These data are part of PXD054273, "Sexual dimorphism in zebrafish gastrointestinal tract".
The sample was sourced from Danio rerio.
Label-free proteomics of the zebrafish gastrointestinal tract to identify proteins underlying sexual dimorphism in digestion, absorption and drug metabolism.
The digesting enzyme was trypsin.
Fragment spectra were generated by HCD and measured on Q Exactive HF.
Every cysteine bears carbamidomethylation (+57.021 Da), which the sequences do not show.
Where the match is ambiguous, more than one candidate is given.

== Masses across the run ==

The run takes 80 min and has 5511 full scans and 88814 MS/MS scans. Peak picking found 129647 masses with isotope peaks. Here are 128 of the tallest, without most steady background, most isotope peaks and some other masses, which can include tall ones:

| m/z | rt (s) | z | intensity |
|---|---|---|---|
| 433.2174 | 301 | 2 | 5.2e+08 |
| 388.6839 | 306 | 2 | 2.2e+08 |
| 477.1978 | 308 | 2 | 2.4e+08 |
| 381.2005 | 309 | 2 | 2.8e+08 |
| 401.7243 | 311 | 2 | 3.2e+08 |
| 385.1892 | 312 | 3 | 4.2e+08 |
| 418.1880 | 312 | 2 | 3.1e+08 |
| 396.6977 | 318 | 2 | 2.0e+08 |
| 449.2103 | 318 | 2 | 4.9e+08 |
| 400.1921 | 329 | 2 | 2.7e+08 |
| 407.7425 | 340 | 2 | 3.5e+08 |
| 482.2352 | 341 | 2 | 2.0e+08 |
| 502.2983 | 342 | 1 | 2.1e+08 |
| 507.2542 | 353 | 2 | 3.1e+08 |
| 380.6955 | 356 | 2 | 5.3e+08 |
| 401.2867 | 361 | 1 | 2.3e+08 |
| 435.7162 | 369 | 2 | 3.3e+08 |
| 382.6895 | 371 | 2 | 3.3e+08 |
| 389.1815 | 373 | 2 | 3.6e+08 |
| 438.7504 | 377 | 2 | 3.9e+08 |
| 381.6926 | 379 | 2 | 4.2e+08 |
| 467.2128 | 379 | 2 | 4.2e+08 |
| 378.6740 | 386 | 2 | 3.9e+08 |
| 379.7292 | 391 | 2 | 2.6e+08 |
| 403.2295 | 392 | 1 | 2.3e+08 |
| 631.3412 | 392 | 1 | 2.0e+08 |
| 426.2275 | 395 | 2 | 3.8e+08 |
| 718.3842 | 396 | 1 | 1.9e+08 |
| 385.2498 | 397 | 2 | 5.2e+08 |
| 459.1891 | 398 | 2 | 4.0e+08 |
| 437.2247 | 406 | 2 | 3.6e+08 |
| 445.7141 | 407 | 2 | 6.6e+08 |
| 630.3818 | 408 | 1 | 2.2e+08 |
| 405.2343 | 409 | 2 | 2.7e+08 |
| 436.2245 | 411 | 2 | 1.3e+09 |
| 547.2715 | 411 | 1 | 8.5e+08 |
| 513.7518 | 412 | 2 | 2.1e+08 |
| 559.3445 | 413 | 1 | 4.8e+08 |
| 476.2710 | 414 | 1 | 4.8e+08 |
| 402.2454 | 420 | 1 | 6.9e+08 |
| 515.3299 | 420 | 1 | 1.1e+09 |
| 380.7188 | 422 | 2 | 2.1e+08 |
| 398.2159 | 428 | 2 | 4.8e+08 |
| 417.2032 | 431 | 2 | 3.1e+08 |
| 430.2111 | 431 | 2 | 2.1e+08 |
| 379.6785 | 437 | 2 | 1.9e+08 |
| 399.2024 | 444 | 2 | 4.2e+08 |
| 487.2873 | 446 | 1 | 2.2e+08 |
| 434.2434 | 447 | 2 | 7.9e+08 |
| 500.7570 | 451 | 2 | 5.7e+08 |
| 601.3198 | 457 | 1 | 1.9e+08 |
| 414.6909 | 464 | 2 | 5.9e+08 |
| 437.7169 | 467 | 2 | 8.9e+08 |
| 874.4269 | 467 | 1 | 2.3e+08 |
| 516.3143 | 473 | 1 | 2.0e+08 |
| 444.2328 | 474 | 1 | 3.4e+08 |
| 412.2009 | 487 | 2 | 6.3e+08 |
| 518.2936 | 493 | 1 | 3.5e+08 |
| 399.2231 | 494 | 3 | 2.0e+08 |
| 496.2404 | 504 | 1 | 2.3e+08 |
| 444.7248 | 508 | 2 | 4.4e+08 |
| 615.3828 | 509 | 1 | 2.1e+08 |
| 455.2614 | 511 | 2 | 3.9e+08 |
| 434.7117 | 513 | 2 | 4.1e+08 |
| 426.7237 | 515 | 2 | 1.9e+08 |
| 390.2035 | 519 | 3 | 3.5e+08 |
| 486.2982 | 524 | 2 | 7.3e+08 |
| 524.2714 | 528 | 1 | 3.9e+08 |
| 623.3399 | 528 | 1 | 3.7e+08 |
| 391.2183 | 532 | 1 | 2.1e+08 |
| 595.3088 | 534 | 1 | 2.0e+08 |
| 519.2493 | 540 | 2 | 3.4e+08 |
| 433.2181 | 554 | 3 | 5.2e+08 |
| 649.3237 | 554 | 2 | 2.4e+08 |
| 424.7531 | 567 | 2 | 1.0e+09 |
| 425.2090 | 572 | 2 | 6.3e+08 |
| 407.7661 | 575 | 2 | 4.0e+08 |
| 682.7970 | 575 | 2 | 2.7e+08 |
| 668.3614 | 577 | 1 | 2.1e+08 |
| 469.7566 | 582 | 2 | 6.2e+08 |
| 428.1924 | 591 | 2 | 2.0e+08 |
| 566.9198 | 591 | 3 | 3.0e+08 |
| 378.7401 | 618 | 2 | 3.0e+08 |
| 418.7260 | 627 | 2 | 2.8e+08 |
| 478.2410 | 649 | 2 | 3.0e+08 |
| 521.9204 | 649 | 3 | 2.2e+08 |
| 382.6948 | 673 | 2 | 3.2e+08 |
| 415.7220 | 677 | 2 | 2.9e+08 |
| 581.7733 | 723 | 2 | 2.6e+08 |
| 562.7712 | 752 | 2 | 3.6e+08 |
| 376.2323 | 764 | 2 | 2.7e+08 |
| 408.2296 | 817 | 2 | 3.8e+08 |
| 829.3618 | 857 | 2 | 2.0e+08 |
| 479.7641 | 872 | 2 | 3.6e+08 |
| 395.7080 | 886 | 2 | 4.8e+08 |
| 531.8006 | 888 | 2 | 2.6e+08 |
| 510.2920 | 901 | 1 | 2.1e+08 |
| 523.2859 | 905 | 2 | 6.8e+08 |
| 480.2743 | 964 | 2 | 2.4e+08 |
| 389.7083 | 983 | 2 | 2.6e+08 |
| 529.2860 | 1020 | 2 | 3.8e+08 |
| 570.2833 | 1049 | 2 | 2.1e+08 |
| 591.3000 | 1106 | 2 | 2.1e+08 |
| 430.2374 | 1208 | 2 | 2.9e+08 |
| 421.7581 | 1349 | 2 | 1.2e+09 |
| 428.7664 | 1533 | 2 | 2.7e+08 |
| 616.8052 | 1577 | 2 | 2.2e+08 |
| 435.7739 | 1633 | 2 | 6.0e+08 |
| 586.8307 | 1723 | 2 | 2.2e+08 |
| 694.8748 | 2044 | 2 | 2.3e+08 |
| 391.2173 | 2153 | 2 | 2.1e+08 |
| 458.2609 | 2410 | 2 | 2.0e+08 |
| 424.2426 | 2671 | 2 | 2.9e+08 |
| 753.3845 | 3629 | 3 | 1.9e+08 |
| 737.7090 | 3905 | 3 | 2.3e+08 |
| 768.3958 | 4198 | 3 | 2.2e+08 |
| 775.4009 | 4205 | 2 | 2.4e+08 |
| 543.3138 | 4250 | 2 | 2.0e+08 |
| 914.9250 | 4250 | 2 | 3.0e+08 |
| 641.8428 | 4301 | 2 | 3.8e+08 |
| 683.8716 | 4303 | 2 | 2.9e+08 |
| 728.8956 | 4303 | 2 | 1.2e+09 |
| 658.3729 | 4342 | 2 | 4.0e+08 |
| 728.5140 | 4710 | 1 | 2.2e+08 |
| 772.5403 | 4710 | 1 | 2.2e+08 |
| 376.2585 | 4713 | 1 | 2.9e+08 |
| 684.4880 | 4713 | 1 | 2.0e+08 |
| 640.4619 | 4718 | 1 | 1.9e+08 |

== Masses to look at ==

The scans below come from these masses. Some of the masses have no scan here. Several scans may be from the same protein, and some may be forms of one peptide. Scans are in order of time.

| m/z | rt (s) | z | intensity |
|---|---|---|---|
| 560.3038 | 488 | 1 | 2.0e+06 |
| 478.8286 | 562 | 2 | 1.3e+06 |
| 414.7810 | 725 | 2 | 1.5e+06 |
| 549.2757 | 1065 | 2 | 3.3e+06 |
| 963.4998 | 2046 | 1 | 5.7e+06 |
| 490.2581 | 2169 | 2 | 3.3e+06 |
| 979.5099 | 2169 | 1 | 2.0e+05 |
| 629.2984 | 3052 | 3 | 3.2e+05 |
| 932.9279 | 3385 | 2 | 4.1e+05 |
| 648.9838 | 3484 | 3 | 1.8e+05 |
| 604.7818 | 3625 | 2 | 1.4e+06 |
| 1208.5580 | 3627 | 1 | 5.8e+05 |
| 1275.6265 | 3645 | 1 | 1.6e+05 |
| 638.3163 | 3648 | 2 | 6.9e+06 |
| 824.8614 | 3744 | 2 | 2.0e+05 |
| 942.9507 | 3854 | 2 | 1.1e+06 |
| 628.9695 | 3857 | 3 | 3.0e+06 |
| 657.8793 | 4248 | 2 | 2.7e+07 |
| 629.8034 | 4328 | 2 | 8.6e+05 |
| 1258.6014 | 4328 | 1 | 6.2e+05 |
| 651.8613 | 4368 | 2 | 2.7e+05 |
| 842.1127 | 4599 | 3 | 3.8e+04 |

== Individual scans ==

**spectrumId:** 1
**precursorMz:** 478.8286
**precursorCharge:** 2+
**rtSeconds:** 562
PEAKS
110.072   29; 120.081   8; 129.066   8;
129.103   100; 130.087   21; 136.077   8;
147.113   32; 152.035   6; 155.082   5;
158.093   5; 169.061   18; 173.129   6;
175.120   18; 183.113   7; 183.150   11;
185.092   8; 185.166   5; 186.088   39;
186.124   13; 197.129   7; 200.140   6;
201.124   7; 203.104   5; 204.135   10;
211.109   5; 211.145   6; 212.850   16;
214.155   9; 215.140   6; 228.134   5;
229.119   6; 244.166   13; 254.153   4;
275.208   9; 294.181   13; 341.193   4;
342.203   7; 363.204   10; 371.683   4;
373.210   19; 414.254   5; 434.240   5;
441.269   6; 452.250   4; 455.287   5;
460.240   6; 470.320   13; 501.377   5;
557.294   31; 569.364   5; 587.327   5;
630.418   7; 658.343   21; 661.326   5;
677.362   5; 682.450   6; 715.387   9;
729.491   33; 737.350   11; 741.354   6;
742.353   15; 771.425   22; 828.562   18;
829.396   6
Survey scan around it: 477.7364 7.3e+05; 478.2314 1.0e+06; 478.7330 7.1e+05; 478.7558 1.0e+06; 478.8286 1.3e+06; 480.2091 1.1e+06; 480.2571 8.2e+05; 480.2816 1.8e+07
Matches:
#1 KVVELIKK 99%
Fragment annotation:
129.103	y1-H2O
130.087	y1-NH3
147.113	y1
211.145	b2-NH3
275.208	y2
342.203	internal-VEL
441.269	internal-VVEL
455.287	internal-VELI
470.320	precursor-NH3^2
501.377	y4
569.364	b5
630.418	y5
682.450	b6
729.491	y6
828.562	y7

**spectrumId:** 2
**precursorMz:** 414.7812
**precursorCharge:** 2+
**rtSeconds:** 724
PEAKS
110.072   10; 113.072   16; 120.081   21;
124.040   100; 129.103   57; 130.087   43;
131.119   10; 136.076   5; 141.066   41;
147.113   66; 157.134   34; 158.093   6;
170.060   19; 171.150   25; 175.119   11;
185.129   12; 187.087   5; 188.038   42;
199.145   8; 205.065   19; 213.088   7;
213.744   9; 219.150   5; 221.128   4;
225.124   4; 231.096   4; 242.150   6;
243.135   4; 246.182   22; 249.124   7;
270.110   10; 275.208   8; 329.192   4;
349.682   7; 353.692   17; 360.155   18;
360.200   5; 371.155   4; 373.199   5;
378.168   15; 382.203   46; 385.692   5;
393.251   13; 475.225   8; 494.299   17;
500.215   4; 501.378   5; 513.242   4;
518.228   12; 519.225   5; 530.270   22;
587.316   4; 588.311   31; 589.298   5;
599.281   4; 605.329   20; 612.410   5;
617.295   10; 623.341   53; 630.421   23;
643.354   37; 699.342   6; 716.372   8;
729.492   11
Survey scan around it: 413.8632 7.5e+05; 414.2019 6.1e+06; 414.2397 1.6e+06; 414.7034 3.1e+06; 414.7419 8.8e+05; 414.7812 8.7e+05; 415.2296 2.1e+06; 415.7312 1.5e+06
Against scan 1, this peptide measures about 128.09 Da lighter. The peaks in common include that scan's y1, y2, y4, y5 and y6.
Matches:
#1 VVELIKK 98%
Fragment annotation:
129.103	y1-H2O
130.087	y1-NH3
147.113	y1
171.150	a2
199.145	b2
275.208	y2
501.378	y4
612.410	y5-H2O
630.421	y5
729.492	y6

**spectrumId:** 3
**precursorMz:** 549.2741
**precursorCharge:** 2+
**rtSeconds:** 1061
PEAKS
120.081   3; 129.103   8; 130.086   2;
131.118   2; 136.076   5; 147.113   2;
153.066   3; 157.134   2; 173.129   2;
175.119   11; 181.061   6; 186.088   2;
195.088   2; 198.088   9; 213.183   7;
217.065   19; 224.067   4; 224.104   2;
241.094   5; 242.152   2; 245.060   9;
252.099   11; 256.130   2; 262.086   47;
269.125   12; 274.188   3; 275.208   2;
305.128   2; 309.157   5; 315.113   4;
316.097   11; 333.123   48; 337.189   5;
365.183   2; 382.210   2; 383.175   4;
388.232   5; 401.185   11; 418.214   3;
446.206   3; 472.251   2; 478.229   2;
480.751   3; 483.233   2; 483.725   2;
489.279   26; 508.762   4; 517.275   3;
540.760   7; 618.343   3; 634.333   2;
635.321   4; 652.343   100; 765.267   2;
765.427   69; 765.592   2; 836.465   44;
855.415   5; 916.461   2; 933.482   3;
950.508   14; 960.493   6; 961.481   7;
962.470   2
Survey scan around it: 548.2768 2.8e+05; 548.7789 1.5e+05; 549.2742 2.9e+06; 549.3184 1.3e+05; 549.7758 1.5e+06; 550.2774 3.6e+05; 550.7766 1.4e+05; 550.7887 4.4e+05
Matches:
#1 M(ox)NAIYTNVR 99%
Fragment annotation:
136.076	Imm-Y
175.119	y1
186.088	internal-NA
198.088	b2-CH4SO
245.060	b2-NH3
262.086	b2
269.125	b3-CH4SO
274.188	y2
305.128	a3
315.113	b3-H2O
316.097	b3-NH3
333.123	b3
382.210	b4-CH4SO
388.232	y3
418.214	a4
446.206	b4
472.251	y4-NH3
478.229	internal-YTNV
489.279	y4
517.275	precursor-CH4SO^2
540.760	precursor-NH3^2
634.333	y5-H2O
635.321	y5-NH3
652.343	y5
765.427	y6
836.465	y7
933.482	y8-NH3
950.508	y8

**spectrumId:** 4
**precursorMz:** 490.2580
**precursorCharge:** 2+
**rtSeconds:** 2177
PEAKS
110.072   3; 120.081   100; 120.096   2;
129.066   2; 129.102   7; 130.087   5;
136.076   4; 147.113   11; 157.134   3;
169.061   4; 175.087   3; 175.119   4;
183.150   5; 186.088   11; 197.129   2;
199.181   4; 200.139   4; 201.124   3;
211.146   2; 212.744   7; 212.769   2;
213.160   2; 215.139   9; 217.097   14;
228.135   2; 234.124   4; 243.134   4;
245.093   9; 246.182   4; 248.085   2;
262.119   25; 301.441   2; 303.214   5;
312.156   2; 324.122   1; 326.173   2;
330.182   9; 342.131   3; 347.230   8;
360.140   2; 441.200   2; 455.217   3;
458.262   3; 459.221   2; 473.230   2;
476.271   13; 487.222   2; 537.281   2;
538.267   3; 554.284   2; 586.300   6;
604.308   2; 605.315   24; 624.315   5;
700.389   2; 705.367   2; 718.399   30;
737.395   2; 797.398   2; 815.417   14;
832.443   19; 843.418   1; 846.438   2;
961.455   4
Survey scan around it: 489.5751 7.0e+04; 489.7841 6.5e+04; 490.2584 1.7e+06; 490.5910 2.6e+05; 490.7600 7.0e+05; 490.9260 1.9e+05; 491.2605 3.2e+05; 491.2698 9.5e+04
Matches:
#1 FNIEETVK 99%
Fragment annotation:
120.081	Imm-F
129.102	y1-H2O
130.087	y1-NH3
147.113	y1
200.139	internal-NI-CO
201.124	internal-TV
215.139	internal-IE-CO
228.135	internal-NI
234.124	a2
243.134	internal-IE
245.093	b2-NH3
246.182	y2
262.119	b2
342.131	internal-EET-H2O
347.230	y3
360.140	internal-EET
458.262	y4-H2O
476.271	y4
487.222	b4-NH3
605.315	y5
700.389	y6-H2O
718.399	y6
815.417	y7-NH3
832.443	y7

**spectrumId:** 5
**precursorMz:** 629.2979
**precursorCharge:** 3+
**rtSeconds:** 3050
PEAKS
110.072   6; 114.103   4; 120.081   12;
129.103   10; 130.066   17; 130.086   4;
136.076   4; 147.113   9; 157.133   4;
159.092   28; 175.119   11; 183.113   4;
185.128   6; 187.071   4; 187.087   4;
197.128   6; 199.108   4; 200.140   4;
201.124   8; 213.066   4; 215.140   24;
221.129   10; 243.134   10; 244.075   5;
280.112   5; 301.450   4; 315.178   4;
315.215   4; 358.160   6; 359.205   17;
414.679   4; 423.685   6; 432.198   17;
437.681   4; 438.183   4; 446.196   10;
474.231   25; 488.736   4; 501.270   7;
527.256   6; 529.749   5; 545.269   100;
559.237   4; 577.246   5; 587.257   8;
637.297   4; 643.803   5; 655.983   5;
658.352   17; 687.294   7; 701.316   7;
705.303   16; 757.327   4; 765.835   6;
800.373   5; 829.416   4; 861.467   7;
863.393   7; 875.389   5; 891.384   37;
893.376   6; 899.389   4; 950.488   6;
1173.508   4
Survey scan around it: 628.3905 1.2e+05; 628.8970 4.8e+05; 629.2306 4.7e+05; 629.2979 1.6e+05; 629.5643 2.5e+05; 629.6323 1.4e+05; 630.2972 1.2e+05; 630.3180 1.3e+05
Matches:
#1 EIIEDLN(deam)NCLNHCIK 80%
#2 EIIEDLNN(deam)CLNHCIK 5%
Too few site-determining ions to place the modification firmly.
Fragment annotation (first sequence):
110.072	Imm-H
129.103	y1-H2O
130.086	y1-NH3
147.113	y1
215.140	a2
243.134	b2
529.749	y8^2
587.257	y9^2
643.803	y10^2
701.316	y11^2
757.327	y12-NH3^2
765.835	y12^2
1173.508	y9

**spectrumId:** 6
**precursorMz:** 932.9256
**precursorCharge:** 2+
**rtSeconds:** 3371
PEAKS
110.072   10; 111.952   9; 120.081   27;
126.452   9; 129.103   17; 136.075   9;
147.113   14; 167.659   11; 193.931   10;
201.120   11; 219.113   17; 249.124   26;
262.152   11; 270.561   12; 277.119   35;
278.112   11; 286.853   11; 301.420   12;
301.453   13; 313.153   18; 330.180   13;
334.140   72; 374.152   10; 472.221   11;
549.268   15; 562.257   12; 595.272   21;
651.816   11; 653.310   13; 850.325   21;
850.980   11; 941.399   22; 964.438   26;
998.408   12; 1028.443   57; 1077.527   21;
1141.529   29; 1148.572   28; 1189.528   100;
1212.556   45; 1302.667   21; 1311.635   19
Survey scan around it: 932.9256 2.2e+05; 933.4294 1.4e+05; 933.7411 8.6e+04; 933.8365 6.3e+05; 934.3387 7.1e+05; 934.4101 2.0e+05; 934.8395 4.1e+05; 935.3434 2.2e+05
Matches:
#1 EFVNYALSSM(ox)SACIEK 90%
Fragment annotation:
120.081	Imm-F
129.103	y1-H2O
136.075	Imm-Y
147.113	y1
249.124	a2
277.119	b2
472.221	b4-H2O
549.268	y4
562.257	y10-H2O^2
941.399	y8
964.438	y9-CH4SO
1028.443	y9
1077.527	y10-CH4SO
1141.529	y10
1212.556	y11

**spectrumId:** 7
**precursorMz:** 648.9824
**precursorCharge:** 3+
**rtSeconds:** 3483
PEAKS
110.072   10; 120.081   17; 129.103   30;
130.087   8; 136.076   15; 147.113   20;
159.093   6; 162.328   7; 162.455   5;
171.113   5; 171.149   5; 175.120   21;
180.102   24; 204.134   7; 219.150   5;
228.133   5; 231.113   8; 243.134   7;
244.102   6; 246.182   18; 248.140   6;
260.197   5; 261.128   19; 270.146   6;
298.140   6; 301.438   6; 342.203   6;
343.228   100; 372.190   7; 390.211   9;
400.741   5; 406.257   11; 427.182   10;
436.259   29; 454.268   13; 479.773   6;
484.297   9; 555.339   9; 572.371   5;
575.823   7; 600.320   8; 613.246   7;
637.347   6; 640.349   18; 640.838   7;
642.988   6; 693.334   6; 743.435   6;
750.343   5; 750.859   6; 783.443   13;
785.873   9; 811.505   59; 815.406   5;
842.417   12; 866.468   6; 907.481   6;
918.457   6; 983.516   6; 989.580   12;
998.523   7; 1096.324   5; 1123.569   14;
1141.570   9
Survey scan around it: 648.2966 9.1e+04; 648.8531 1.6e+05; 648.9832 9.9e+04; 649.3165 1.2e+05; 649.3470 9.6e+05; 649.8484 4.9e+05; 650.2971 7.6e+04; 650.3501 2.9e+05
Matches:
#1 QFVANFDQEKFTEDVK 90%
Fragment annotation:
120.081	Imm-F
129.103	y1-H2O
130.087	y1-NH3
147.113	y1
246.182	y2
248.140	a2
642.988	precursor-H2O^3
693.334	y11^2
785.873	y13^2
866.468	y7
1123.569	y9

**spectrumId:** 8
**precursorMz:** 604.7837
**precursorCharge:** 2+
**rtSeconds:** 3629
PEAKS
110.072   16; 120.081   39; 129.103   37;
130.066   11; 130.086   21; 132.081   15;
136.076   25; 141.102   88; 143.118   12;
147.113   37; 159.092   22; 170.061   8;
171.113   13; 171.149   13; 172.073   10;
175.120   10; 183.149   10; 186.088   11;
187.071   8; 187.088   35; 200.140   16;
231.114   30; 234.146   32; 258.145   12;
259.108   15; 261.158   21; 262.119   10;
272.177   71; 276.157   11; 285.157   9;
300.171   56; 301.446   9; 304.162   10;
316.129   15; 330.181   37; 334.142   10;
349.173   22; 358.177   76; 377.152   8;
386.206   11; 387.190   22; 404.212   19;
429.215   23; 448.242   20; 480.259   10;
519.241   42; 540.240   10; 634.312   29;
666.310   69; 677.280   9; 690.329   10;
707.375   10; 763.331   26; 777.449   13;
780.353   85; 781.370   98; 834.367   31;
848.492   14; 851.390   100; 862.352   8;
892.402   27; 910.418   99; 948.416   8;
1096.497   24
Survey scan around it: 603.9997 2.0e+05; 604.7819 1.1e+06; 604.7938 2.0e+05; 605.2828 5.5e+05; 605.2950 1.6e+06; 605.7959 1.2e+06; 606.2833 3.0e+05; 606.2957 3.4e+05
Matches:
#1 (pyro)-QFVANFDQEK 99%
Fragment annotation:
120.081	Imm-F
129.103	y1-H2O
130.086	y1-NH3
143.118	internal-VA-CO
147.113	y1
171.113	internal-VA
186.088	internal-AN
231.114	a2
258.145	y2-H2O
259.108	b2
262.119	internal-NF
276.157	y2
285.157	internal-VAN
330.181	a3
358.177	b3
386.206	y3-H2O
387.190	y3-NH3
404.212	y3
429.215	b4
519.241	y4
666.310	y5
690.329	b6
763.331	y6-NH3
780.353	y6
834.367	y7-NH3
851.390	y7
Probably co-isolated: LWEFGEVDSK (2+), giving y2 234.146, b2 300.171, y3 349.173, y4 448.242, y7 781.370, y8 910.418, y9 1096.497

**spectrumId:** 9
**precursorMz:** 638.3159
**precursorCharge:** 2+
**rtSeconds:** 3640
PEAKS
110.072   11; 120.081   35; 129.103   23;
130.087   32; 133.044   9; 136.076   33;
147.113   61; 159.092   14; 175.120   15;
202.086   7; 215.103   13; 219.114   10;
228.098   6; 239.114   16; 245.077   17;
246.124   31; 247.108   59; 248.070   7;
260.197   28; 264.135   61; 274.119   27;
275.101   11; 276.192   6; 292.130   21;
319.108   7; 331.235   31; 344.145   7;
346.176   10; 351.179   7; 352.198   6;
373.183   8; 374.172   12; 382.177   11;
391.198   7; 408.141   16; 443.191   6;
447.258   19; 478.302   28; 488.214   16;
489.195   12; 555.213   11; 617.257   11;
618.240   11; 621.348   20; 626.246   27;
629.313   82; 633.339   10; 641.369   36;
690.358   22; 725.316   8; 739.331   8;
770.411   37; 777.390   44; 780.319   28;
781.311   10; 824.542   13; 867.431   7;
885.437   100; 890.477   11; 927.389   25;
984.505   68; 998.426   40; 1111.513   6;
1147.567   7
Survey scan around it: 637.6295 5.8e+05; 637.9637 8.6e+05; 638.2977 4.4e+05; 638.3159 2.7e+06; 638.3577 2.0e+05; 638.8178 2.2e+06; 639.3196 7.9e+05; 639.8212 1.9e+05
Matches:
#1 QYVDEYFAIK 99%
Fragment annotation:
120.081	Imm-F
129.103	y1-H2O
130.087	y1-NH3
136.076	Imm-Y
147.113	y1
215.103	internal-VD
219.114	internal-FA
245.077	internal-DE
260.197	y2
264.135	a2
274.119	b2-H2O
275.101	b2-NH3
292.130	b2
331.235	y3
344.145	internal-VDE
374.172	b3-NH3
382.177	internal-YFA
391.198	b3
408.141	internal-DEY
478.302	y4
488.214	b4-H2O
489.195	b4-NH3
555.213	internal-DEYF
617.257	b5-H2O
618.240	b5-NH3
629.313	precursor-H2O^2
641.369	y5
770.411	y6
780.319	b6-H2O
781.311	b6-NH3
867.431	y7-H2O
885.437	y7
927.389	b7-H2O
984.505	y8
998.426	b8-H2O
1111.513	b9-H2O
1147.567	y9

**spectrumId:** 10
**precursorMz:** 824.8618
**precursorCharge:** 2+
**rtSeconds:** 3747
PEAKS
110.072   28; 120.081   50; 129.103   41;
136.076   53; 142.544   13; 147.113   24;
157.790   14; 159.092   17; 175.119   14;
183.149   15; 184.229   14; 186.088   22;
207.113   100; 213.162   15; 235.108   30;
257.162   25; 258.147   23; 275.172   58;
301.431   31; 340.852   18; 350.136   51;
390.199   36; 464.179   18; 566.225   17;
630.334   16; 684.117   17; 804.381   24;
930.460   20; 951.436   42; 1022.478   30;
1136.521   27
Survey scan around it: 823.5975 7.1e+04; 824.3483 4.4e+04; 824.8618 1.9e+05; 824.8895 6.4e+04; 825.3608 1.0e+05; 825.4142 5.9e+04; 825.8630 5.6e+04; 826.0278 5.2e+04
Matches:
#1 SFDYNAFVDEAN(deam)QK 99%
Fragment annotation:
120.081	Imm-F
129.103	y1-H2O
136.076	Imm-Y
147.113	y1
186.088	internal-NA
207.113	a2
235.108	b2
257.162	y2-H2O
258.147	y2-NH3
275.172	y2
350.136	b3
390.199	y3
464.179	internal-DYNA
804.381	y7
951.436	y8
1022.478	y9
1136.521	y10

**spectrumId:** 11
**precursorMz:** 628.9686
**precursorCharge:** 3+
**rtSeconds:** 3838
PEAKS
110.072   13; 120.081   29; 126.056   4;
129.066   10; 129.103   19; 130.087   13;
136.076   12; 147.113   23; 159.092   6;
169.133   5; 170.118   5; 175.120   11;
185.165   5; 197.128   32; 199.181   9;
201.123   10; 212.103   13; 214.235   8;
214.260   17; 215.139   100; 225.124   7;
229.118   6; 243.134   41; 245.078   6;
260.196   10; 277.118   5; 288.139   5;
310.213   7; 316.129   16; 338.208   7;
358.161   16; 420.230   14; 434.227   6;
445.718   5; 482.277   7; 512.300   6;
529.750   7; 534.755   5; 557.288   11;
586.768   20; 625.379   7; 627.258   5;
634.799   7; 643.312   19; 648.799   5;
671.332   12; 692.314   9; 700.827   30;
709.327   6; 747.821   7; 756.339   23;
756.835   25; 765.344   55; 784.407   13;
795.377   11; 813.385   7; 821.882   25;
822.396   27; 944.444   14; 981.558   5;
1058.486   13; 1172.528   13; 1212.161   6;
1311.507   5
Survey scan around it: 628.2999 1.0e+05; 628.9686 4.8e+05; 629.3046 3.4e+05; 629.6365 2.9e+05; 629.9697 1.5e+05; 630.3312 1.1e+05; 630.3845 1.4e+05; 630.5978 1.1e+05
Matches:
#1 EIIEDLNNCLNHCIK 99%
Fragment annotation:
110.072	Imm-H
129.103	y1-H2O
130.087	y1-NH3
147.113	y1
201.123	internal-DL-CO
215.139	a2
225.124	b2-H2O
229.118	internal-DL
243.134	b2
245.078	internal-ED
260.196	y2
338.208	b3-H2O
358.161	internal-IED
420.230	y3
529.750	y8^2
557.288	y4
586.768	y9^2
634.799	y10-NH3^2
643.312	y10^2
671.332	y5
692.314	y11-NH3^2
700.827	y11^2
756.339	y12-H2O^2
756.835	y12-NH3^2
765.344	y12^2
784.407	y6
813.385	y13-NH3^2
821.882	y13^2
944.444	y7
1058.486	y8
1172.528	y9

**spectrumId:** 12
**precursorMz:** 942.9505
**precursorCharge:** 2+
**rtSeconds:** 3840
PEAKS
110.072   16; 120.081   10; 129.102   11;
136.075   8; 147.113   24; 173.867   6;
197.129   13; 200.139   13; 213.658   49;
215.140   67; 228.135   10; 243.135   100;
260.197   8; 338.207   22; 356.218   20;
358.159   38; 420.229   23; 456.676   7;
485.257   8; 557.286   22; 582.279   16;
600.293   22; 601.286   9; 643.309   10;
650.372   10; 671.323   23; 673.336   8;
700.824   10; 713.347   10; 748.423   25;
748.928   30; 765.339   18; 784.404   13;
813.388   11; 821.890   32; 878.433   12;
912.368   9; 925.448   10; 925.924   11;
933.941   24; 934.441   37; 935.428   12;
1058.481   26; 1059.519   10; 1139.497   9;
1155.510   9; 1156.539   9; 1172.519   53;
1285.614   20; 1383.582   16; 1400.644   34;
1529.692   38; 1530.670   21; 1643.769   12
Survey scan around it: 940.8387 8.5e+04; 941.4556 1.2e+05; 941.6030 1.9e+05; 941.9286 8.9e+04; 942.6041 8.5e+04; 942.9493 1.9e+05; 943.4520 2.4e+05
Same neutral mass as scan 11, in a different charge state and at about the same time. Recurring here: scan 11's y5, y6, y8, y9, y10^2, y11^2, y12^2 and y13^2.
Matches:
#1 EIIEDLNNCLNHCIK 99%
Fragment annotation:
110.072	Imm-H
129.102	y1-H2O
147.113	y1
200.139	internal-LN-CO
215.140	a2
228.135	internal-LN
243.135	b2
260.197	y2
338.207	b3-H2O
356.218	b3
358.159	internal-IED
420.229	y3
485.257	b4
557.286	y4
582.279	b5-H2O
600.293	b5
643.309	y10^2
671.323	y5
700.824	y11^2
765.339	y12^2
784.404	y6
813.388	y13-NH3^2
821.890	y13^2
878.433	y14^2
933.941	precursor-H2O^2
934.441	precursor-NH3^2
1058.481	y8
1155.510	y9-NH3
1172.519	y9
1285.614	y10
1400.644	y11
1529.692	y12

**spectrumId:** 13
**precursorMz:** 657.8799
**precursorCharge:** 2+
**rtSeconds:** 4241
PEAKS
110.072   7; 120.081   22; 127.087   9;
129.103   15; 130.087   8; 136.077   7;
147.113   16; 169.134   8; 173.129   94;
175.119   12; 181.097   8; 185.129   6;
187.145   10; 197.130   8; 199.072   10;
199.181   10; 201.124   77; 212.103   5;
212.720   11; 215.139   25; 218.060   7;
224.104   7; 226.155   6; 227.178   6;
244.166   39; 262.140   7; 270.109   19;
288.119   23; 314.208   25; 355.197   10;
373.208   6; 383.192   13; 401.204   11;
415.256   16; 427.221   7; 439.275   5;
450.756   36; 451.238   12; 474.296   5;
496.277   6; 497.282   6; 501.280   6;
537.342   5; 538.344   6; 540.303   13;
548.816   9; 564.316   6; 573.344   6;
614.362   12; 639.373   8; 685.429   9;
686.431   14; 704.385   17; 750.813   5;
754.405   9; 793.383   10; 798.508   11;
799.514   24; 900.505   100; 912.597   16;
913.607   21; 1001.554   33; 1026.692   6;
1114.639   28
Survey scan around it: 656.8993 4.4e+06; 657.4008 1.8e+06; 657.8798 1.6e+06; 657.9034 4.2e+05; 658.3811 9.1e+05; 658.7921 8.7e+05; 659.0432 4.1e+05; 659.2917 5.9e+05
Matches:
#1 SILTPVTELVDK 99%
Fragment annotation:
129.103	y1-H2O
130.087	y1-NH3
147.113	y1
169.134	internal-PV-CO
173.129	a2
187.145	internal-LT-CO
197.130	internal-PV
199.181	internal-IL-CO
201.124	b2
215.139	internal-LT
227.178	internal-IL
262.140	y2
314.208	b3
415.256	b4
427.221	internal-PVTE
450.756	y8^2
474.296	y4
501.280	y9^2
540.303	internal-PVTEL
548.816	y10-H2O^2
614.362	y11^2
639.373	internal-PVTELV
704.385	y6
900.505	y8
1001.554	y9
1114.639	y10
Probably co-isolated: ESALILLQTVPK (2+), giving y2 244.166, b3 288.119, b4 401.204, y6 685.429, y7 798.508

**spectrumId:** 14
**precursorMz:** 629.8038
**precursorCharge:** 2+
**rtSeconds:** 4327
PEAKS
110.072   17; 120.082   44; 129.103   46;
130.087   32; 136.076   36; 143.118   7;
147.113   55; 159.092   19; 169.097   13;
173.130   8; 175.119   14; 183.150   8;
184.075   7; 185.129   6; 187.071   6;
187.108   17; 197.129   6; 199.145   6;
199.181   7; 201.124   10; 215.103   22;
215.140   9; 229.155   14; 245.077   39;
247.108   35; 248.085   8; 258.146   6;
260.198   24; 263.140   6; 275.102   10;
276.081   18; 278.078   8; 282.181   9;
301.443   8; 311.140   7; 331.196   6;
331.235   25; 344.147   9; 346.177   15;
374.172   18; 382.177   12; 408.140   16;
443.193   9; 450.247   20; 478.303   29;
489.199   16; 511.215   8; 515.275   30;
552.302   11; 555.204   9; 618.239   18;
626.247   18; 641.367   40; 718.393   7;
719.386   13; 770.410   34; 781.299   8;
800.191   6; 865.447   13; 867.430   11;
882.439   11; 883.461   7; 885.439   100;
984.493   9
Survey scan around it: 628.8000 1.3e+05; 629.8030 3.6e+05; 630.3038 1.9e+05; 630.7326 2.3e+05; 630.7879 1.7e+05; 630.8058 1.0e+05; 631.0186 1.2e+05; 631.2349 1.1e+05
Relative to scan 9, the neutral mass is about 17.02 Da lighter. Shared peaks include that scan's y1, y2, y3, y4, y5, y6 and y7. Moved by the same mass: scan 9's b2 to 275.102, b3 to 374.172.
Matches:
#1 (pyro)-QYVDEYFAIK 99%
Fragment annotation:
120.082	Imm-F
129.103	y1-H2O
130.087	y1-NH3
136.076	Imm-Y
147.113	y1
185.129	internal-AI
187.108	internal-VD-CO
215.103	internal-VD
245.077	internal-DE
247.108	a2
260.198	y2
263.140	internal-YV
275.102	b2
311.140	internal-YF
331.235	y3
344.147	internal-VDE
346.177	a3
374.172	b3
382.177	internal-YFA
408.140	internal-DEY
478.303	y4
489.199	b4
618.239	b5
641.367	y5
770.410	y6
781.299	b6
867.430	y7-H2O
885.439	y7

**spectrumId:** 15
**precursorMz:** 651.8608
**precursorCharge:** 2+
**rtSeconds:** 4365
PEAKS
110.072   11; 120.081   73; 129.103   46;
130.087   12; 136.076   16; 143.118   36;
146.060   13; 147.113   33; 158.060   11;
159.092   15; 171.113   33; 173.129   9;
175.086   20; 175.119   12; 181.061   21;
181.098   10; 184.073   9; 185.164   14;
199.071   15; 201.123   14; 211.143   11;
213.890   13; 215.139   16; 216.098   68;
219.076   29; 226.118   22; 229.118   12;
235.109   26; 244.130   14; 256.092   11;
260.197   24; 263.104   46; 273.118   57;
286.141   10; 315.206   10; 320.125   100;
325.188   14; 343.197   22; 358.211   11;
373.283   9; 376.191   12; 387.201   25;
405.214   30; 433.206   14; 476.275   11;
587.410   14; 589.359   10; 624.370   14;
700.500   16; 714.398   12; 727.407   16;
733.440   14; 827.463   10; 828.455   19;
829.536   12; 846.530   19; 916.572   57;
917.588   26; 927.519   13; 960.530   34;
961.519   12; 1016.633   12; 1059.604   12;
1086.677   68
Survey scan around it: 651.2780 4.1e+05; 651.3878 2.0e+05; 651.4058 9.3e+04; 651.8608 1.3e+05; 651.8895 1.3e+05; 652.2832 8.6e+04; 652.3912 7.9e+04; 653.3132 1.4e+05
Matches:
#1 S(fo)KVEEILSELK 55%
#2 (fo)-SKVEEILSELK 30%
Too few site-determining ions to place the modification firmly.
Fragment annotation (first sequence):
129.103	y1-H2O
130.087	y1-NH3
147.113	y1
226.118	b2-H2O
244.130	b2
260.197	y2
315.206	a3
325.188	b3-H2O
343.197	b3
476.275	y4
589.359	y5
827.463	b7
960.530	y8
1059.604	y9

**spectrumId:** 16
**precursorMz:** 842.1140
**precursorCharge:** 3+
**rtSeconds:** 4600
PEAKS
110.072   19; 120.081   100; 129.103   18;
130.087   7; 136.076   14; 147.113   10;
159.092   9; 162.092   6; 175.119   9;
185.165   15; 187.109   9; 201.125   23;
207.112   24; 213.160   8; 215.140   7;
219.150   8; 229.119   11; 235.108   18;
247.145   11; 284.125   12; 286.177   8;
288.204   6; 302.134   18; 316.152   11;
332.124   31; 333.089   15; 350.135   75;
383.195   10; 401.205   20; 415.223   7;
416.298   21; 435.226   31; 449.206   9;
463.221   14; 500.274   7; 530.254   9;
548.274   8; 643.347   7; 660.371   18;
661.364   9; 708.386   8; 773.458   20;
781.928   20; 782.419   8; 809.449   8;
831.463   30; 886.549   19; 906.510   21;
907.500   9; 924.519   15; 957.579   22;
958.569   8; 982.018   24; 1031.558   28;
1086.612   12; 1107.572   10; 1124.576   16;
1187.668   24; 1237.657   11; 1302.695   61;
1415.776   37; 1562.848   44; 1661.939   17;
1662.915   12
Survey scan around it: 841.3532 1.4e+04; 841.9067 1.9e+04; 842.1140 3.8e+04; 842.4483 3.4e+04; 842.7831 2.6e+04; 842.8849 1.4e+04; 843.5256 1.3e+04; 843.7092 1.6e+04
Matches:
#1 FSDIVDSVVFIDTEALIEDLRK 99%
Fragment annotation:
120.081	Imm-F
129.103	y1-H2O
130.087	y1-NH3
147.113	y1
185.165	internal-IV-CO
187.109	internal-SV
201.125	internal-DI-CO
207.112	a2
213.160	internal-IV
219.150	internal-VF-CO
229.119	internal-DI
235.108	b2
247.145	internal-VF
284.125	internal-VDS-H2O
286.177	internal-SVV
302.134	internal-VDS
316.152	internal-SDI
332.124	b3-H2O
350.135	b3
401.205	internal-VDSV
415.223	internal-SDIV
416.298	y3
435.226	a4
463.221	b4
643.347	y5-NH3
660.371	y5
708.386	y12^2
773.458	y6
781.928	y13^2
831.463	y14^2
886.549	y7
924.519	y16^2
957.579	y8
982.018	y17^2
1031.558	y18^2
1086.612	y9
1187.668	y10
1302.695	y11
1415.776	y12
1562.848	y13
1661.939	y14

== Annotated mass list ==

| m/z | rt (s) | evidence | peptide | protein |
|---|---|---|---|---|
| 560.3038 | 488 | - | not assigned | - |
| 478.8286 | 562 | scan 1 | KVVELIKK | apobb.1 |
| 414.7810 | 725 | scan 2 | VVELIKK | apobb.1 |
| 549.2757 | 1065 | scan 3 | M(ox)NAIYTNVR | apobb.1 |
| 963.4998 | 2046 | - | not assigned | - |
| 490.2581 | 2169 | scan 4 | FNIEETVK | apobb.1 |
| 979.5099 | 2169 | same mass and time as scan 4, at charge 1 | FNIEETVK | apobb.1 |
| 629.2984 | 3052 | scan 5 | EIIEDLN(deam)NCLNHCIK (site uncertain) | apobb.1 |
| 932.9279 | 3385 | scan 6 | EFVNYALSSM(ox)SACIEK | apobb.1 |
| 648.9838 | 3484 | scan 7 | QFVANFDQEKFTEDVK | apobb.1 |
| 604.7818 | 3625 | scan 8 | (pyro)-QFVANFDQEK | apobb.1 |
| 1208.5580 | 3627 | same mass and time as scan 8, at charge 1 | (pyro)-QFVANFDQEK | apobb.1 |
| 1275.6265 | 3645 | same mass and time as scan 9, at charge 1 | QYVDEYFAIK | apobb.1 |
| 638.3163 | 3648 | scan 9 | QYVDEYFAIK | apobb.1 |
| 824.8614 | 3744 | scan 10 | SFDYNAFVDEAN(deam)QK | apobb.1 |
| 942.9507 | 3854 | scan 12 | EIIEDLNNCLNHCIK | apobb.1 |
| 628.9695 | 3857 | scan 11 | EIIEDLNNCLNHCIK | apobb.1 |
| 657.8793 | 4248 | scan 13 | SILTPVTELVDK | apobb.1 |
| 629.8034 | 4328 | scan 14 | (pyro)-QYVDEYFAIK | apobb.1 |
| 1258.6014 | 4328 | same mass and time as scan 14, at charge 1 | (pyro)-QYVDEYFAIK | apobb.1 |
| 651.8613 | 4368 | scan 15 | S(fo)KVEEILSELK (site uncertain) | apobb.1 |
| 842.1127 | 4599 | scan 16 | FSDIVDSVVFIDTEALIEDLRK | apobb.1 |

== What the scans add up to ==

- Scans 1, 2, 3, 4, 5, 6, 7, 8, 9, 10, 11, 12, 13, 14, 15 and 16: 13 peptides of Apolipoprotein Bb, tandem duplicate 1 isoform X1 (apobb.1, A0A8M2B7H0). These scans cover residues 2102-2138, 2180-2188, 2206-2221, 2229-2240, 2252-2266, 2270-2283, 2309-2324 and 2337-2358 of its 3739 residues.